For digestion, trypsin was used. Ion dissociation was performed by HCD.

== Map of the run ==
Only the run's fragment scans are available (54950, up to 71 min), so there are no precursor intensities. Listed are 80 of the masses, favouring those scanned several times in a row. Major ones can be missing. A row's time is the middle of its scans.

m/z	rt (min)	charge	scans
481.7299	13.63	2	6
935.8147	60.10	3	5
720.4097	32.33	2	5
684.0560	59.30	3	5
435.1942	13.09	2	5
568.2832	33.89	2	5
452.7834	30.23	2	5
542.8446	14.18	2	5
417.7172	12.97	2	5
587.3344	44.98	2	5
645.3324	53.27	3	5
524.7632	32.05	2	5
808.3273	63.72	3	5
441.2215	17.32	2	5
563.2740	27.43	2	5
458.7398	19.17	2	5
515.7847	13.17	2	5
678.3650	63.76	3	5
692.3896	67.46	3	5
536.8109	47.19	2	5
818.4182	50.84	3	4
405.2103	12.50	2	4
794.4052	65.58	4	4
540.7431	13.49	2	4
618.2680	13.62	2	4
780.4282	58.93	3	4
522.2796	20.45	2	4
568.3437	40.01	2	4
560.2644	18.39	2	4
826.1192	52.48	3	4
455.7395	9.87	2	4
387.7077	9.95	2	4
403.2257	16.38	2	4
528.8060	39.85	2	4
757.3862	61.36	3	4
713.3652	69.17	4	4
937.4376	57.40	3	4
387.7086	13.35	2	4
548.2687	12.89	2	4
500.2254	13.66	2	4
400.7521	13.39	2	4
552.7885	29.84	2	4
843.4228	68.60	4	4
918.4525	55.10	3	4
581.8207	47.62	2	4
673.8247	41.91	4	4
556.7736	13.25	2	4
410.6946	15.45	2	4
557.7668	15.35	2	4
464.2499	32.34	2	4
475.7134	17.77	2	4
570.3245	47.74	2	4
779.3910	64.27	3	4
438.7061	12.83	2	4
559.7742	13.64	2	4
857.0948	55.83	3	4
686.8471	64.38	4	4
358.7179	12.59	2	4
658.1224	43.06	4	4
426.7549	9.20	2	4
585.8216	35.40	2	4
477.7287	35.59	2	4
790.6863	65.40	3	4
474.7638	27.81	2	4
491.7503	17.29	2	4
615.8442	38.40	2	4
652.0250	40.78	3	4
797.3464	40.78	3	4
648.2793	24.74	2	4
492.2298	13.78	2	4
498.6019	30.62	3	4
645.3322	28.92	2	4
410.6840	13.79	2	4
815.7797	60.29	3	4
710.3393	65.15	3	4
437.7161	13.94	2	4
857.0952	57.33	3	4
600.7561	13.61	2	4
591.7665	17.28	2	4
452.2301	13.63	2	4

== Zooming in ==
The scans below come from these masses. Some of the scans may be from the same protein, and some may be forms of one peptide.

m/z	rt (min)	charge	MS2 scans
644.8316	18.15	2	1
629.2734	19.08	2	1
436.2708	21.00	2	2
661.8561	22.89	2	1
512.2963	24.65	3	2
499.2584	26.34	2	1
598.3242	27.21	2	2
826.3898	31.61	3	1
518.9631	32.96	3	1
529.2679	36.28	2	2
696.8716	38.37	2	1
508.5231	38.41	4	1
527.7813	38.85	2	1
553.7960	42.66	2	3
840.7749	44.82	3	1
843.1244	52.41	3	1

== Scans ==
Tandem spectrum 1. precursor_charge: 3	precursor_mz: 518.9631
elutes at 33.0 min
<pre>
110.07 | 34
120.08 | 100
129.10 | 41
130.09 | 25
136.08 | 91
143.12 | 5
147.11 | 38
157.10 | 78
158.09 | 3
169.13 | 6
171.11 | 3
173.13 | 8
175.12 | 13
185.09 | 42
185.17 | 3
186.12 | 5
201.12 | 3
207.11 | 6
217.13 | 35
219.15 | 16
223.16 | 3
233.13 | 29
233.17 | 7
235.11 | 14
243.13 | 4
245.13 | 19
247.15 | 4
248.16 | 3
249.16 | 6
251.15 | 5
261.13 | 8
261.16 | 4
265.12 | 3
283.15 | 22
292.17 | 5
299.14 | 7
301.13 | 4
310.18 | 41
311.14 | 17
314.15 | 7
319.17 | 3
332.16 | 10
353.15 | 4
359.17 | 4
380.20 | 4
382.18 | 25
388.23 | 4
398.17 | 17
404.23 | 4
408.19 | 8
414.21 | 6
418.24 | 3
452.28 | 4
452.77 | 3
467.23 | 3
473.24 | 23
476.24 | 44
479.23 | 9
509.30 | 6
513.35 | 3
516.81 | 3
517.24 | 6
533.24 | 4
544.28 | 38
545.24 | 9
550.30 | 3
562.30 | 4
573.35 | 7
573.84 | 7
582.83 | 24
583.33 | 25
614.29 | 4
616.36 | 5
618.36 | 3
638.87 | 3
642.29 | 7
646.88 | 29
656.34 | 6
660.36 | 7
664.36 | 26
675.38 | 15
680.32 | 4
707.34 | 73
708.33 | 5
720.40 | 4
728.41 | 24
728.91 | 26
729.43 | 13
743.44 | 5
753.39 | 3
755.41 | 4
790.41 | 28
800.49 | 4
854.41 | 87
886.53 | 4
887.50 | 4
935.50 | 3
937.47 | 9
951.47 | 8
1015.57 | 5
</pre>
Best hit: LYHLEVALGHFKK (prob. 90%)
Annotation:
m/z 147.11: y1
m/z 616.36: y5
m/z 800.49: y7
m/z 414.21: b3
m/z 656.34: b5
m/z 755.41: b6
m/z 129.10: y1-H2O
m/z 130.09: y1-NH3
m/z 249.16: a2
m/z 110.07: imm. H
m/z 120.08: imm. F
m/z 136.08: imm. Y
Apparently also in the isolation window: SPFYAYYK/2 at m/z 519.75, with b2 185.09, y2 310.18, b3 332.16, y3 473.24, y4 544.28, y5 707.34, y6 854.41, y7 951.47

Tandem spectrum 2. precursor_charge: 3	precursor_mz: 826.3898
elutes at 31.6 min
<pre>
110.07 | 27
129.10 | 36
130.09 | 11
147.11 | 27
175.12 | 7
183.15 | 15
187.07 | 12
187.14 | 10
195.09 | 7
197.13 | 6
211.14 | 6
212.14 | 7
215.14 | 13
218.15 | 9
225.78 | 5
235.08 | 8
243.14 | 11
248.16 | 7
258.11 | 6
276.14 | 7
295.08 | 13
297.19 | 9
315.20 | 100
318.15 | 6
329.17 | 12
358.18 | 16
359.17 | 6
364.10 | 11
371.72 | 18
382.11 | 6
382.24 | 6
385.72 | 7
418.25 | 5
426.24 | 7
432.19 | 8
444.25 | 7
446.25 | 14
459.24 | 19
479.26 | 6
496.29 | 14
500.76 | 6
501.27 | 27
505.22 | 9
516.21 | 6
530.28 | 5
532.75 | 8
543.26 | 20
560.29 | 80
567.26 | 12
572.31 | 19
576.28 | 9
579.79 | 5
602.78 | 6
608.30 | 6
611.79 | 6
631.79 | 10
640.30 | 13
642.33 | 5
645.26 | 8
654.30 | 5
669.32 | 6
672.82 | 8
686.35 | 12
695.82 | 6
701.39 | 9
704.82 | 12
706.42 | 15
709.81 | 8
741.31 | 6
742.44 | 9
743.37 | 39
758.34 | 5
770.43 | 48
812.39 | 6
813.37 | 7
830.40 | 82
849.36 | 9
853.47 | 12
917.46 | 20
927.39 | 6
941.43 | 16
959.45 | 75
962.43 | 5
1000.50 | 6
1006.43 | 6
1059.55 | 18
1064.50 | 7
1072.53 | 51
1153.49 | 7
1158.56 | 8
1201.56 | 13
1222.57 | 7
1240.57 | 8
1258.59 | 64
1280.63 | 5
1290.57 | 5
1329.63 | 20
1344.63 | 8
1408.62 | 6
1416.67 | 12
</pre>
Best hit: TLDTAHHDDFHQPNFPDGAITK (prob. 90%)
Annotation:
m/z 147.11: y1
m/z 248.16: y2
m/z 701.39: y7
m/z 1059.55: y10
m/z 530.28: y10^2+
m/z 215.14: b2
m/z 1006.43: b9
m/z 1153.49: b10
m/z 1290.57: b11
m/z 709.81: b12^2+
m/z 758.34: b13^2+
m/z 129.10: y1-H2O
m/z 130.09: y1-NH3
m/z 197.13: b2-H2O
m/z 187.14: a2
m/z 110.07: imm. H

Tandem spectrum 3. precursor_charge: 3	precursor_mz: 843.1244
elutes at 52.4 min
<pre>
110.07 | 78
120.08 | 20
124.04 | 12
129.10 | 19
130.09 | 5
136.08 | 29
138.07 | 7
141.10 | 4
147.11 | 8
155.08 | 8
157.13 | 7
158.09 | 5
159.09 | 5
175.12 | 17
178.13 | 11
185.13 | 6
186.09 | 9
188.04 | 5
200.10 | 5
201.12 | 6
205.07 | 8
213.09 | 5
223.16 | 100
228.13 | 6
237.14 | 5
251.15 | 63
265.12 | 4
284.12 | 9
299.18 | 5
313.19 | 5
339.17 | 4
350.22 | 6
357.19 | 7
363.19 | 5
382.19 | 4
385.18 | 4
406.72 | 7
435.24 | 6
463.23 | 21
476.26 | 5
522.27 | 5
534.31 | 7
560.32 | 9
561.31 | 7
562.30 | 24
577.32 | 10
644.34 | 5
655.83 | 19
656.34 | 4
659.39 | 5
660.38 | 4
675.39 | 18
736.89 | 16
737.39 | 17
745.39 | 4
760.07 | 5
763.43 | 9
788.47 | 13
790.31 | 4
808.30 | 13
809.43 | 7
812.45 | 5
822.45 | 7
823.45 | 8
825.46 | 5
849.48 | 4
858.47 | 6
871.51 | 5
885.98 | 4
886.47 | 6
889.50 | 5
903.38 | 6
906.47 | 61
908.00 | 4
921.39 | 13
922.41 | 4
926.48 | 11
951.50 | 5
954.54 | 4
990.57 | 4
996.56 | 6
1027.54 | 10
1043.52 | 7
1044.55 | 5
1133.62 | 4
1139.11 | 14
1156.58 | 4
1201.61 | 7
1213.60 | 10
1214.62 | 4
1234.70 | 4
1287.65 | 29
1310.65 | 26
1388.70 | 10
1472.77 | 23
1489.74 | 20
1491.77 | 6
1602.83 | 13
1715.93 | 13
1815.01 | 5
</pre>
Best hit: HIPDLHVLITTPFHPAYVTAER (prob. 99%)
Annotation:
m/z 175.12: y1
m/z 809.43: y7
m/z 906.47: y8
m/z 1043.52: y9
m/z 522.27: y9^2+
m/z 1287.65: y11
m/z 644.34: y11^2+
m/z 1388.70: y12
m/z 1489.74: y13
m/z 745.39: y13^2+
m/z 1602.83: y14
m/z 1715.93: y15
m/z 858.47: y15^2+
m/z 1815.01: y16
m/z 908.00: y16^2+
m/z 1139.11: y20^2+
m/z 251.15: b2
m/z 463.23: b4
m/z 357.19: b6^2+
m/z 812.45: b7
m/z 406.72: b7^2+
m/z 158.09: y1-NH3
m/z 660.38: b12-H2O^2+
m/z 223.16: a2
m/z 213.09: int PD
m/z 237.14: int HV
m/z 350.22: int LHV
m/z 562.30: int PDLHV
m/z 675.39: int PDLHVL
m/z 110.07: imm. H
m/z 120.08: imm. F
m/z 136.08: imm. Y
Apparently also in the isolation window: ISM[Oxidation]SEEDLLNAPGETYSVTLSEK/3 at m/z 843.74, with y1 147.11, b2 201.12, y3 363.19, y5 577.32, y7 763.43, b7 808.30, b8 921.39, y8 926.48, y9 1027.54, y10 1156.58, y11 1213.60, y12 1310.65

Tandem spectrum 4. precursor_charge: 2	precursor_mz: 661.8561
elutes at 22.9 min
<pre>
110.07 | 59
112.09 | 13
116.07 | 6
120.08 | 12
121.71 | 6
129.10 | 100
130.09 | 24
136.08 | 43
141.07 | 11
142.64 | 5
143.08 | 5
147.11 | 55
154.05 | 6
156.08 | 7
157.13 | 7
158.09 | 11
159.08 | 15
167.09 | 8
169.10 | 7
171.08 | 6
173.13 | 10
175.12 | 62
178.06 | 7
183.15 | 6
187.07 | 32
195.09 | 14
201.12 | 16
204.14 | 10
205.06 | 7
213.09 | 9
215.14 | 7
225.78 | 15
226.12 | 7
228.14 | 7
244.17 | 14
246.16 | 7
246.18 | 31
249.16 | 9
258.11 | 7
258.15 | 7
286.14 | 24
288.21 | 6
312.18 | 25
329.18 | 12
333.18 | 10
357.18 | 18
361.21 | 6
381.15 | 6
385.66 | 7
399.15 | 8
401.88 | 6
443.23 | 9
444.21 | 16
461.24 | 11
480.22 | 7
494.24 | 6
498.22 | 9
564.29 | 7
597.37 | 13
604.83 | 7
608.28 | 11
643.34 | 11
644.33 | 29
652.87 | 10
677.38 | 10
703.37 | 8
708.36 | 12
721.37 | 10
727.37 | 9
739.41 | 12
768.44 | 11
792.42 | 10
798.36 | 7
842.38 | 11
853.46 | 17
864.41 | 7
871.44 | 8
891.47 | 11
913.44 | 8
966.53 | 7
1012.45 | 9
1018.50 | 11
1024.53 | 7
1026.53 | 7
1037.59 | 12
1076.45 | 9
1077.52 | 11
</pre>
Best hit: GEVAINHQIDVK (prob. 99%)
Annotation:
m/z 147.11: y1
m/z 246.18: y2
m/z 361.21: y3
m/z 739.41: y6
m/z 853.46: y7
m/z 966.53: y8
m/z 1037.59: y9
m/z 187.07: b2
m/z 286.14: b3
m/z 357.18: b4
m/z 721.37: b7
m/z 1077.52: b10
m/z 129.10: y1-H2O
m/z 130.09: y1-NH3
m/z 159.08: a2
m/z 258.15: a3
m/z 329.18: a4
m/z 494.24: int HQID
m/z 110.07: imm. H

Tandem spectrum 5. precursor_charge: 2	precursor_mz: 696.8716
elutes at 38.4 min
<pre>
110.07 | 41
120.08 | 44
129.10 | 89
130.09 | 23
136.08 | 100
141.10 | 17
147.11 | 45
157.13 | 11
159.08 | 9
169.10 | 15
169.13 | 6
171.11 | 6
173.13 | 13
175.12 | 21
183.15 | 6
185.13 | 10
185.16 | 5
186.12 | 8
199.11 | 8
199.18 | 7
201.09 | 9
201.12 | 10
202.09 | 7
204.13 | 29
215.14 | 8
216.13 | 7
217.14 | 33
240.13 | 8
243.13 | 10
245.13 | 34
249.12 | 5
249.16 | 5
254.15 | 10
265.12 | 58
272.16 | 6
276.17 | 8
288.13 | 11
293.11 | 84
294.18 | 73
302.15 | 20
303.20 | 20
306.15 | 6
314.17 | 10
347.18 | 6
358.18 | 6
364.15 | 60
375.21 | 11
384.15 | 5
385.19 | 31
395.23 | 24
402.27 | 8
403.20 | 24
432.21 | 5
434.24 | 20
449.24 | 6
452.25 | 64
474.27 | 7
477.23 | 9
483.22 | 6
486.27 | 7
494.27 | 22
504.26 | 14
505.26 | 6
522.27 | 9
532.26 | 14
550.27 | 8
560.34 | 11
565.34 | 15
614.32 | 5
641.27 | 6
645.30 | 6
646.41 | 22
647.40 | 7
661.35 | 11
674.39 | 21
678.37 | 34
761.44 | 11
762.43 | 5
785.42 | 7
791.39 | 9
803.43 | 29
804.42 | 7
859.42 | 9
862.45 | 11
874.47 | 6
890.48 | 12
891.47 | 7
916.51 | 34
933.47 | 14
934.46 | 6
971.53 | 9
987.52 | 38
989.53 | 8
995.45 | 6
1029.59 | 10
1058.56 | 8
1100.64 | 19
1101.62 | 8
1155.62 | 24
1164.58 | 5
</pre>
Best hit: YEALLENGTVVGK (prob. 99%)
Annotation:
m/z 147.11: y1
m/z 204.13: y2
m/z 303.20: y3
m/z 402.27: y4
m/z 560.34: y6
m/z 674.39: y7
m/z 803.43: y8
m/z 916.51: y9
m/z 1029.59: y10
m/z 1100.64: y11
m/z 293.11: b2
m/z 364.15: b3
m/z 477.23: b4
m/z 129.10: y1-H2O
m/z 130.09: y1-NH3
m/z 186.12: y2-H2O
m/z 272.16: y6-NH3^2+
m/z 785.42: y8-H2O
m/z 265.12: a2
m/z 449.24: a4
m/z 314.17: int EAL
m/z 136.08: imm. Y

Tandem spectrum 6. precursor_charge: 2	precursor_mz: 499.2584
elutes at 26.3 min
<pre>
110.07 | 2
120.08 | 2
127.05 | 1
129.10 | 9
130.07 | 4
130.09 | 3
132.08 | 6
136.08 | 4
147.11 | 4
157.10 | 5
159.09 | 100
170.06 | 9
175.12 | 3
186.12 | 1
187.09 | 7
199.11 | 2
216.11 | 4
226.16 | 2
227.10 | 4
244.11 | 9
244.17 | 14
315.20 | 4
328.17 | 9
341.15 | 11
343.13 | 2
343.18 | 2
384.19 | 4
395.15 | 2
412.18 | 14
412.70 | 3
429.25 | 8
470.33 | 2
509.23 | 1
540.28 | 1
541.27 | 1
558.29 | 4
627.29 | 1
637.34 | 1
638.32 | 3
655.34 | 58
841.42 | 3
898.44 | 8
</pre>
Best hit: VGWPENAPK (prob. 99%)
Annotation:
m/z 147.11: y1
m/z 244.17: y2
m/z 315.20: y3
m/z 429.25: y4
m/z 558.29: y5
m/z 655.34: y6
m/z 328.17: y6^2+
m/z 841.42: y7
m/z 898.44: y8
m/z 157.10: b2
m/z 343.18: b3
m/z 130.09: y1-NH3
m/z 226.16: y2-H2O
m/z 540.28: y5-H2O
m/z 637.34: y6-H2O
m/z 412.70: y7-NH3^2+
m/z 129.10: a2
m/z 199.11: int PE-CO
m/z 216.11: int GW-CO
m/z 227.10: int PE
m/z 244.11: int GW
m/z 341.15: int PEN
m/z 412.18: int PENA
m/z 159.09: imm. W

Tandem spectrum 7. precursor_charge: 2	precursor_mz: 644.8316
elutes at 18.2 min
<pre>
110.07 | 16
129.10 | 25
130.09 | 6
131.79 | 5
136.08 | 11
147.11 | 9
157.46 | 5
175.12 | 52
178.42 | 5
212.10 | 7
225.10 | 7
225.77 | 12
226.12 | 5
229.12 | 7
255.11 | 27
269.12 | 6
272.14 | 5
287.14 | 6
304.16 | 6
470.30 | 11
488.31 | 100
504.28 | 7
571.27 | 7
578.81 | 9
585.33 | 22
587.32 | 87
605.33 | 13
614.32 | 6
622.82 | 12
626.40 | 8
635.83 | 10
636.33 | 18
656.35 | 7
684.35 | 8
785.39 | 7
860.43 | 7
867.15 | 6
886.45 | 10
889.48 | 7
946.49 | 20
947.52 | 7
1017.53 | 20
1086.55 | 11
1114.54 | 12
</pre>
Best hit: DRAGGNITTVER (prob. 99%)
Annotation:
m/z 175.12: y1
m/z 304.16: y2
m/z 504.28: y4
m/z 605.33: y5
m/z 889.48: y8
m/z 946.49: y9
m/z 1017.53: y10
m/z 587.32: y11^2+
m/z 272.14: b2
m/z 571.27: b6
m/z 684.35: b7
m/z 785.39: b8
m/z 886.45: b9
m/z 1114.54: b11
m/z 287.14: y2-NH3
m/z 578.81: y11-NH3^2+
m/z 255.11: b2-NH3
m/z 656.35: a7
m/z 1086.55: a11
m/z 635.83: p-H2O^2+
m/z 636.33: p-NH3^2+

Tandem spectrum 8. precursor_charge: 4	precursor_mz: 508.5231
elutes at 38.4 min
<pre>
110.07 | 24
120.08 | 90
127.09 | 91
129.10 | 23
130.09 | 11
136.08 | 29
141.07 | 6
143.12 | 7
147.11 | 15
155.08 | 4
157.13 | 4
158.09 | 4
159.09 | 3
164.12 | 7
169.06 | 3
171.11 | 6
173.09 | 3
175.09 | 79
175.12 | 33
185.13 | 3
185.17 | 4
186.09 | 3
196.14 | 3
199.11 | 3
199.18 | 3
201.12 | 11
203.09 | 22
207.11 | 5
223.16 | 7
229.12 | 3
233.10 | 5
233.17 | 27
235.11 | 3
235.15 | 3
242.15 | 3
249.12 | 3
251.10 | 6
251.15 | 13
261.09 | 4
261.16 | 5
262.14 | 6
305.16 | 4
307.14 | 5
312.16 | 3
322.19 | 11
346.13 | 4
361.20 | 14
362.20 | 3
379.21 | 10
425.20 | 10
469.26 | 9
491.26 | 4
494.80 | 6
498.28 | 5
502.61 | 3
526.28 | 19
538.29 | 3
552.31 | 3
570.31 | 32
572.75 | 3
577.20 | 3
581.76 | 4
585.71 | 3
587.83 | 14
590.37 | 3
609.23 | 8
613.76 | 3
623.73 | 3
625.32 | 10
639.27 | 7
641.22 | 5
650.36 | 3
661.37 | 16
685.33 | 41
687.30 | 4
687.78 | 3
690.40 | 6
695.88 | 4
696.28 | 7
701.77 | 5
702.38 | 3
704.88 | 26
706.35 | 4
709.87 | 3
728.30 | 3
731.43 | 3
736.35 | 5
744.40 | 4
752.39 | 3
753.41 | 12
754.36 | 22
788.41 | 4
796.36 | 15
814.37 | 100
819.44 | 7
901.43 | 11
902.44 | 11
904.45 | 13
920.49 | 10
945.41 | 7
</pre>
Best hit: HLQFPSFADRLETSVKR (prob. 99%)
Annotation:
m/z 175.12: y1
m/z 590.37: y5
m/z 494.80: y8^2+
m/z 552.31: y9^2+
m/z 587.83: y10^2+
m/z 661.37: y11^2+
m/z 704.88: y12^2+
m/z 753.41: y13^2+
m/z 502.61: y13^3+
m/z 251.15: b2
m/z 379.21: b3
m/z 526.28: b4
m/z 158.09: y1-NH3
m/z 702.38: y6-NH3
m/z 695.88: y12-H2O^2+
m/z 744.40: y13-H2O^2+
m/z 361.20: b3-H2O
m/z 920.49: b16-NH3^2+
m/z 223.16: a2
m/z 498.28: a4
m/z 110.07: imm. H
m/z 120.08: imm. F

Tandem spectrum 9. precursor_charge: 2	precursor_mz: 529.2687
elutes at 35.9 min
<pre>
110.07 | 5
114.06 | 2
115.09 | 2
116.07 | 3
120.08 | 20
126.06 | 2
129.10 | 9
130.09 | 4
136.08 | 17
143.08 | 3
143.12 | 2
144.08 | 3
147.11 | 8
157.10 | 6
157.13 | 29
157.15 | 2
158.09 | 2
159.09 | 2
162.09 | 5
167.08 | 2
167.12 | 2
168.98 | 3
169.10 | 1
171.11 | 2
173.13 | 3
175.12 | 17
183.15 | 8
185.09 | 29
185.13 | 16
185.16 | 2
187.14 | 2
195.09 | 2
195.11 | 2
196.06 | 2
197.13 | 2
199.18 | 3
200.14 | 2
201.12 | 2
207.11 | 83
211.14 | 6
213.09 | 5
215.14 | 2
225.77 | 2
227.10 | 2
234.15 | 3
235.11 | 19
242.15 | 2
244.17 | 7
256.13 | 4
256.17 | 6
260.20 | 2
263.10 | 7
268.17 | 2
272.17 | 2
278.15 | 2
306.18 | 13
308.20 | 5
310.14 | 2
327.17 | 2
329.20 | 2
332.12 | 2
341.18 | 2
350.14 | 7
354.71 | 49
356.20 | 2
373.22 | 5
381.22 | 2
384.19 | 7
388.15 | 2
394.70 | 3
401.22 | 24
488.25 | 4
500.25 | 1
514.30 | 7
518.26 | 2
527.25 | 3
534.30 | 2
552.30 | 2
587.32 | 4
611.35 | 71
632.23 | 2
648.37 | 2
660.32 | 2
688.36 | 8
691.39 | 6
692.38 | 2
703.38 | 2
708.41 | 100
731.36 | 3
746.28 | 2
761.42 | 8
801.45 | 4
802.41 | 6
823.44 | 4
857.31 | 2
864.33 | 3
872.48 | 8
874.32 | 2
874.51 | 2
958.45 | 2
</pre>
Best hit: SFDPPLPER (prob. 99%)
Annotation:
m/z 175.12: y1
m/z 401.22: y3
m/z 514.30: y4
m/z 611.35: y5
m/z 306.18: y5^2+
m/z 708.41: y6
m/z 354.71: y6^2+
m/z 823.44: y7
m/z 235.11: b2
m/z 350.14: b3
m/z 158.09: y1-NH3
m/z 384.19: y3-NH3
m/z 332.12: b3-H2O
m/z 207.11: a2
m/z 167.12: int PP-CO
m/z 183.15: int PL-CO
m/z 185.09: int DP-CO
m/z 195.11: int PP
m/z 211.14: int PL
m/z 213.09: int DP
m/z 227.10: int PE
m/z 263.10: int FD
m/z 308.20: int PPL
m/z 310.14: int DPP
m/z 534.30: int PPLPE
m/z 120.08: imm. F
Apparently also in the isolation window: AIALTVDTPR/2 at m/z 528.80, with b2 185.13, b3 256.17, y2 272.17, y3 373.22, y5 587.32, y6 688.36, y7 801.45

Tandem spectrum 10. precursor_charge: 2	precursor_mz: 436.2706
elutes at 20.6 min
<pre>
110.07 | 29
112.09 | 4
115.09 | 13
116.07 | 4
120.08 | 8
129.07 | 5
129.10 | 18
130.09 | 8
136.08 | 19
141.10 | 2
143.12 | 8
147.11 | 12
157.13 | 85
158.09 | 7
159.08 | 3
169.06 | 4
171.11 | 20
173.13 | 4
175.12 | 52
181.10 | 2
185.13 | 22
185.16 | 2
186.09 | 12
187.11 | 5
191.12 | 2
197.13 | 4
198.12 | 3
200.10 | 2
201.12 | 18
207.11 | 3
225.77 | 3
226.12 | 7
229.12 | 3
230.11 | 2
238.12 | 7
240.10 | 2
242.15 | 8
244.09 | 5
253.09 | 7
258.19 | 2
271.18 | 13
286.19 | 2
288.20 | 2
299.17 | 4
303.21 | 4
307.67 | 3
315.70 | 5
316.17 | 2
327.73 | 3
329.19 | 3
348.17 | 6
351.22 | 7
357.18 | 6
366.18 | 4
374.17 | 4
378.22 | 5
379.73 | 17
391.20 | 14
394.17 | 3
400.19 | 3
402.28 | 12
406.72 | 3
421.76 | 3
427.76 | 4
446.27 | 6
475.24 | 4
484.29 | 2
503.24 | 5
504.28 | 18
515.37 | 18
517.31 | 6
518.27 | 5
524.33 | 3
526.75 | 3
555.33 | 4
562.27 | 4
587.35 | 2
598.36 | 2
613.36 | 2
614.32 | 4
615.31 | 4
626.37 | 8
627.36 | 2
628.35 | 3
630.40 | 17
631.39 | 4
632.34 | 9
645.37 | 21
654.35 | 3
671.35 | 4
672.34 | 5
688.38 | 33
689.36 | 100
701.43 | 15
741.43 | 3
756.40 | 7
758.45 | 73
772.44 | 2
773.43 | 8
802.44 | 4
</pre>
Best hit: IGADIVKR (prob. 99%)
Annotation:
m/z 175.12: y1
m/z 303.21: y2
m/z 402.28: y3
m/z 515.37: y4
m/z 258.19: y4^2+
m/z 630.40: y5
m/z 315.70: y5^2+
m/z 701.43: y6
m/z 351.22: y6^2+
m/z 758.45: y7
m/z 379.73: y7^2+
m/z 171.11: b2
m/z 242.15: b3
m/z 357.18: b4
m/z 158.09: y1-NH3
m/z 286.19: y2-NH3
m/z 741.43: y7-NH3
m/z 143.12: a2
m/z 329.19: a4
m/z 427.76: p-NH3^2+
m/z 244.09: int GAD
m/z 112.09: imm. R-NH3
Apparently also in the isolation window: ALGQISER/2 at m/z 437.24, with b2 185.13, y3 391.20, y4 504.28, y5 632.34, y6 689.36, y7 802.44

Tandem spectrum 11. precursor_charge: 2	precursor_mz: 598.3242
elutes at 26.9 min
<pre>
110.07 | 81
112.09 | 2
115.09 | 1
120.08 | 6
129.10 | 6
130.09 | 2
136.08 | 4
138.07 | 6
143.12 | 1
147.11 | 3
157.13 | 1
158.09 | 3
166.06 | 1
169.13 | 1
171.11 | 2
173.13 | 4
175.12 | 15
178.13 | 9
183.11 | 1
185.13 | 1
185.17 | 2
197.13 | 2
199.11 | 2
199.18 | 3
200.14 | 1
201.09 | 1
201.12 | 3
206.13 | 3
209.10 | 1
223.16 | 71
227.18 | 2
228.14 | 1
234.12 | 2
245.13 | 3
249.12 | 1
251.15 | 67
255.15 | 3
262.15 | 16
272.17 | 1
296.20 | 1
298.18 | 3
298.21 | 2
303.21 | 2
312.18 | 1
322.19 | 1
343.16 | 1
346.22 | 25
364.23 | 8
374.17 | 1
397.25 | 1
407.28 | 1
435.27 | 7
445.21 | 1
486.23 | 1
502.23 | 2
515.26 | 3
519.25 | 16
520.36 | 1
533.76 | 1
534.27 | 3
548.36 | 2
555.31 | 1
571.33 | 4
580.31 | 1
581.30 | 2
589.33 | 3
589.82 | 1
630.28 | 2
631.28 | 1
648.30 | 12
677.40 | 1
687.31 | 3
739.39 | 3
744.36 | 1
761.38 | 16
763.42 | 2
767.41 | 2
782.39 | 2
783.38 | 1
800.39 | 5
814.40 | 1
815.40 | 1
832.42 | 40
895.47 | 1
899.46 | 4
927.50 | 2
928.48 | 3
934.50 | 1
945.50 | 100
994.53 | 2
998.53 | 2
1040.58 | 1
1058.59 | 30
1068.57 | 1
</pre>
Best hit: HLLALEGAESR (prob. 99%)
Annotation:
m/z 175.12: y1
m/z 262.15: y2
m/z 519.25: y5
m/z 648.30: y6
m/z 761.38: y7
m/z 832.42: y8
m/z 945.50: y9
m/z 1058.59: y10
m/z 251.15: b2
m/z 364.23: b3
m/z 435.27: b4
m/z 548.36: b5
m/z 677.40: b6
m/z 934.50: b9
m/z 158.09: y1-NH3
m/z 245.13: y2-NH3
m/z 374.17: y3-NH3
m/z 445.21: y4-NH3
m/z 502.23: y5-NH3
m/z 630.28: y6-H2O
m/z 744.36: y7-NH3
m/z 814.40: y8-H2O
m/z 927.50: y9-H2O
m/z 928.48: y9-NH3
m/z 1040.58: y10-H2O
m/z 346.22: b3-H2O
m/z 223.16: a2
m/z 407.28: a4
m/z 520.36: a5
m/z 157.13: int LA-CO
m/z 185.13: int LA
m/z 199.18: int LL-CO
m/z 201.09: int AE
m/z 227.18: int LL
m/z 298.21: int LLA
m/z 110.07: imm. H
m/z 112.09: imm. R-NH3

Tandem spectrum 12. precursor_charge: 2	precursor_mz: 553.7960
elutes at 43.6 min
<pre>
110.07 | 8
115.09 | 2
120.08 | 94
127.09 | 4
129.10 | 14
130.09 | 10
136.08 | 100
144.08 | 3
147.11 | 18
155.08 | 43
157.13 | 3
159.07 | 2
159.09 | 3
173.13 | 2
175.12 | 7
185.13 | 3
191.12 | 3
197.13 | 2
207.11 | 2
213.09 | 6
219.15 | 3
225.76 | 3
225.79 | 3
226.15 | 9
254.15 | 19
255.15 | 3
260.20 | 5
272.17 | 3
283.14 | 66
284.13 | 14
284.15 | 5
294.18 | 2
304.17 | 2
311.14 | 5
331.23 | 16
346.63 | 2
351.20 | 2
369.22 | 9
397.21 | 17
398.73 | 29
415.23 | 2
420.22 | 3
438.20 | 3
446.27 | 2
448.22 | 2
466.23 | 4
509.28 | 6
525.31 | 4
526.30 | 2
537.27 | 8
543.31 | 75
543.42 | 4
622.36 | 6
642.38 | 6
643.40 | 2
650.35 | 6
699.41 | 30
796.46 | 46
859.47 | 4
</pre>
Best hit: FYPGVPDALK (prob. 99%)
Annotation:
m/z 147.11: y1
m/z 260.20: y2
m/z 331.23: y3
m/z 543.31: y5
m/z 642.38: y6
m/z 699.41: y7
m/z 796.46: y8
m/z 398.73: y8^2+
m/z 311.14: b2
m/z 129.10: y1-H2O
m/z 130.09: y1-NH3
m/z 525.31: y5-H2O
m/z 283.14: a2
m/z 127.09: int PG-CO
m/z 155.08: int PG
m/z 157.13: int AL-CO
m/z 185.13: int AL
m/z 197.13: int VP
m/z 213.09: int PD
m/z 254.15: int PGV
m/z 284.13: int PDA
m/z 351.20: int PGVP
m/z 397.21: int PDAL
m/z 466.23: int PGVPD
m/z 537.27: int PGVPDA
m/z 120.08: imm. F
m/z 136.08: imm. Y

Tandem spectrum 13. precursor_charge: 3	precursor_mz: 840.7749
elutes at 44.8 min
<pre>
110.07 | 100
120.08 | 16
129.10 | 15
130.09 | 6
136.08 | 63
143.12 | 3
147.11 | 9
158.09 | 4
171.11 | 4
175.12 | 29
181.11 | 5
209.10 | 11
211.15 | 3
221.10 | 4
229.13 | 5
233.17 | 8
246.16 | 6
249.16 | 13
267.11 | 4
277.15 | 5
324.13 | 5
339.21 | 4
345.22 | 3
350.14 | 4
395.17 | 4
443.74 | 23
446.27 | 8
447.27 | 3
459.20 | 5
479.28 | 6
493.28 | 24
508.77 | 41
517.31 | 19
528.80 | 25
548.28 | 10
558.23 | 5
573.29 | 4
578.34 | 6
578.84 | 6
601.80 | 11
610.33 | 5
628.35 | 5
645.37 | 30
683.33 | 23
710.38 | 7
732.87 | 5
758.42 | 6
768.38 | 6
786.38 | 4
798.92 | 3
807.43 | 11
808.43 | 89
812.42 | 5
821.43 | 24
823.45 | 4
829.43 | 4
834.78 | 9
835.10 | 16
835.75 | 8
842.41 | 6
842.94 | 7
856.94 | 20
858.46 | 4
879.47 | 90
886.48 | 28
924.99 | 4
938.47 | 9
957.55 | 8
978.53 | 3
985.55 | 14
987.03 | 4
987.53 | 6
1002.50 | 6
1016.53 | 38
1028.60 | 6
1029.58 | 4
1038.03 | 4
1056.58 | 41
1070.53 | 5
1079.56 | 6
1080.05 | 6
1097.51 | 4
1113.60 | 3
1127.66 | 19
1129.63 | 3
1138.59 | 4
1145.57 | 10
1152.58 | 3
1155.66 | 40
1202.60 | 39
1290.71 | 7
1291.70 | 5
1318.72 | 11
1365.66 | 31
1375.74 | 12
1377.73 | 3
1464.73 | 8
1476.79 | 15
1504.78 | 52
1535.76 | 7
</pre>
Best hit: YLDRPLQVAVYGEHAYQATVAR (prob. 99%)
Annotation:
m/z 175.12: y1
m/z 246.16: y2
m/z 345.22: y3
m/z 446.27: y4
m/z 517.31: y5
m/z 645.37: y6
m/z 808.43: y7
m/z 879.47: y8
m/z 1016.53: y9
m/z 508.77: y9^2+
m/z 1145.57: y10
m/z 573.29: y10^2+
m/z 1202.60: y11
m/z 601.80: y11^2+
m/z 1365.66: y12
m/z 683.33: y12^2+
m/z 1464.73: y13
m/z 732.87: y13^2+
m/z 1535.76: y14
m/z 768.38: y14^2+
m/z 987.03: y18^2+
m/z 710.38: y19^3+
m/z 277.15: b2
m/z 548.28: b4
m/z 758.42: b6
m/z 886.48: b7
m/z 443.74: b7^2+
m/z 985.55: b8
m/z 493.28: b8^2+
m/z 1056.58: b9
m/z 528.80: b9^2+
m/z 1155.66: b10
m/z 578.34: b10^2+
m/z 1318.72: b11
m/z 1375.74: b12
m/z 1504.78: b13
m/z 821.43: b14^2+
m/z 856.94: b15^2+
m/z 938.47: b16^2+
m/z 1002.50: b17^2+
m/z 1038.03: b18^2+
m/z 158.09: y1-NH3
m/z 229.13: y2-NH3
m/z 628.35: y6-NH3
m/z 812.42: b14-H2O^2+
m/z 249.16: a2
m/z 957.55: a8
m/z 1028.60: a9
m/z 1127.66: a10
m/z 1476.79: a13
m/z 834.78: p-H2O^3+
m/z 835.10: p-NH3^3+
m/z 143.12: int VA-CO
m/z 171.11: int VA
m/z 181.11: int HA-CO
m/z 209.10: int HA
m/z 211.15: int PL
m/z 267.11: int EH
m/z 324.13: int GEH
m/z 339.21: int PLQ
m/z 350.14: int YGE
m/z 395.17: int GEHA
m/z 110.07: imm. H
m/z 136.08: imm. Y
m/z 578.84: b10^2+ iso1
m/z 987.53: y18^2+ iso1

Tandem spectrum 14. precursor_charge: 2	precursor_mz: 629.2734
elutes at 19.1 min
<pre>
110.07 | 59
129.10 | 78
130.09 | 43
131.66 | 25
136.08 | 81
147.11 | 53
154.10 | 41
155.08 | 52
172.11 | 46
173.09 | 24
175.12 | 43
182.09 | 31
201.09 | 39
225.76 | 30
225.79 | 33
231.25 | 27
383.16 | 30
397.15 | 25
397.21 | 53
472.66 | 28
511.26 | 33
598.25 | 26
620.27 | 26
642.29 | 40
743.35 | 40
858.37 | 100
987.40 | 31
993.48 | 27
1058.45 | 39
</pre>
Best hit: QAAEDTMNSYK (prob. 99%)
Annotation:
m/z 147.11: y1
m/z 397.21: y3
m/z 511.26: y4
m/z 642.29: y5
m/z 743.35: y6
m/z 858.37: y7
m/z 987.40: y8
m/z 1058.45: y9
m/z 129.10: y1-H2O
m/z 130.09: y1-NH3
m/z 182.09: b2-H2O
m/z 383.16: b4-NH3
m/z 598.25: b6-H2O
m/z 172.11: a2
m/z 620.27: p-H2O^2+
m/z 173.09: int AE-CO
m/z 201.09: int AE
m/z 136.08: imm. Y

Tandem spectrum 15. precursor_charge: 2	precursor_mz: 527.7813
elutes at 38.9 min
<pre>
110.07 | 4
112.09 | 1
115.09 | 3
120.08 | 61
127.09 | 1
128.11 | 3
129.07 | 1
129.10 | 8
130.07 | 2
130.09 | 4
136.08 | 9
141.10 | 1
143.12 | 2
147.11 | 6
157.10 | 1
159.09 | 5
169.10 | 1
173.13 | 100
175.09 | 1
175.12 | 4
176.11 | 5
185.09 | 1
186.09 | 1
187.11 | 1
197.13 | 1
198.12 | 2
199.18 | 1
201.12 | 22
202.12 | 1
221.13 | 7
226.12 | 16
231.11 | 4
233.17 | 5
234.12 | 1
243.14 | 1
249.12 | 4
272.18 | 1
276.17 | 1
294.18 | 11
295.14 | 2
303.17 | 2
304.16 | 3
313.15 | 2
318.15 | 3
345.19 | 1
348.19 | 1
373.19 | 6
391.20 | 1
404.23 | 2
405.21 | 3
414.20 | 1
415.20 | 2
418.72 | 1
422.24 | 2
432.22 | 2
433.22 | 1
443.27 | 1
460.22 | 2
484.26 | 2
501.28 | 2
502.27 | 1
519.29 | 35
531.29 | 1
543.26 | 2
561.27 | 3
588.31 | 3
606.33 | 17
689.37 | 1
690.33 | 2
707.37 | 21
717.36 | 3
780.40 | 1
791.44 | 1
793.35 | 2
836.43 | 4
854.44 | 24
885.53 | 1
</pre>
Best hit: SLFTSPQFK (prob. 99%)
Annotation:
m/z 147.11: y1
m/z 294.18: y2
m/z 422.24: y3
m/z 519.29: y4
m/z 606.33: y5
m/z 707.37: y6
m/z 854.44: y7
m/z 201.12: b2
m/z 348.19: b3
m/z 129.10: y1-H2O
m/z 130.09: y1-NH3
m/z 276.17: y2-H2O
m/z 404.23: y3-H2O
m/z 405.21: y3-NH3
m/z 501.28: y4-H2O
m/z 502.27: y4-NH3
m/z 588.31: y5-H2O
m/z 689.37: y6-H2O
m/z 836.43: y7-H2O
m/z 418.72: y7-H2O^2+
m/z 173.13: a2
m/z 157.10: int SP-CO
m/z 185.09: int SP
m/z 198.12: int PQ-CO
m/z 221.13: int FT-CO
m/z 226.12: int PQ
m/z 231.11: int FT-H2O
m/z 249.12: int FT
m/z 295.14: int SPQ-H2O
m/z 313.15: int SPQ
m/z 373.19: int PQF
m/z 414.20: int TSPQ
m/z 460.22: int SPQF
m/z 120.08: imm. F

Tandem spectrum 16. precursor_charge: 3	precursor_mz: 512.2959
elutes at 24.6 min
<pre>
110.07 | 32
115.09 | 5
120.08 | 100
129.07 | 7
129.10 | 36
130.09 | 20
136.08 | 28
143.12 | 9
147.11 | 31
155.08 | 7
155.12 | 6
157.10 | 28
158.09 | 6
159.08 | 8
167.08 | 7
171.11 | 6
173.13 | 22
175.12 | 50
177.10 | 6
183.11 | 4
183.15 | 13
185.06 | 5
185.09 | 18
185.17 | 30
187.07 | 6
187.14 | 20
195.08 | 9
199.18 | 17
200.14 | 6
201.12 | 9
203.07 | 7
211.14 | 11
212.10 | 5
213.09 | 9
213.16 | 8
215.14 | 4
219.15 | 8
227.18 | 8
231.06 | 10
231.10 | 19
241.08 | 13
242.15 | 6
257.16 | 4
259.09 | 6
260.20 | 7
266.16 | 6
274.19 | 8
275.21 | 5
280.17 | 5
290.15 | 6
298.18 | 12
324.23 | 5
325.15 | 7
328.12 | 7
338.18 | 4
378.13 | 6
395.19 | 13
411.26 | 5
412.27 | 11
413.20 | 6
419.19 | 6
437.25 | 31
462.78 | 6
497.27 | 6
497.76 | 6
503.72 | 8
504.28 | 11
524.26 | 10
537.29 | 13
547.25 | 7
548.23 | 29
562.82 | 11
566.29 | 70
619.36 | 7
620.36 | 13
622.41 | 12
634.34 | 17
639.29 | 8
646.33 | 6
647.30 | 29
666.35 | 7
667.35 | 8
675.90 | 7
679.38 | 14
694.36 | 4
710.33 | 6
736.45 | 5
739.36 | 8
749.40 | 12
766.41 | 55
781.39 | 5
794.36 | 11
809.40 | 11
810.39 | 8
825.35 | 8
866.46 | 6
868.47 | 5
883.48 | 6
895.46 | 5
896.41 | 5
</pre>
Best hit: SPLLLQM[Oxidation]NPIHKK (prob. 99%)
Annotation:
m/z 147.11: y1
m/z 275.21: y2
m/z 412.27: y3
m/z 622.41: y5
m/z 736.45: y6
m/z 883.48: y7
m/z 562.82: y9^2+
m/z 619.36: y10^2+
m/z 675.90: y11^2+
m/z 185.09: b2
m/z 298.18: b3
m/z 411.26: b4
m/z 129.10: y1-H2O
m/z 130.09: y1-NH3
m/z 866.46: y7-NH3
m/z 497.76: y8-NH3^2+
m/z 167.08: b2-H2O
m/z 280.17: b3-H2O
m/z 157.10: a2
m/z 110.07: imm. H

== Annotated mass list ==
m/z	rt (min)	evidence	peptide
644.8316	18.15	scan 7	DRAGGNITTVER
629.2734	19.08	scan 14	QAAEDTMNSYK
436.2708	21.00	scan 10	IGADIVKR
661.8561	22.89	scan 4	GEVAINHQIDVK
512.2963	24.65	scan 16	SPLLLQM[Oxidation]NPIHKK
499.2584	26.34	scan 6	VGWPENAPK
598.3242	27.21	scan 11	HLLALEGAESR
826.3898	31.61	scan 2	TLDTAHHDDFHQPNFPDGAITK
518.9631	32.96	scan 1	LYHLEVALGHFKK
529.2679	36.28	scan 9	SFDPPLPER
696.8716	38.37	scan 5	YEALLENGTVVGK
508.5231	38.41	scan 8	HLQFPSFADRLETSVKR
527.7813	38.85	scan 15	SLFTSPQFK
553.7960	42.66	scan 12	FYPGVPDALK
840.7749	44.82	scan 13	YLDRPLQVAVYGEHAYQATVAR
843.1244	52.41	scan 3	HIPDLHVLITTPFHPAYVTAER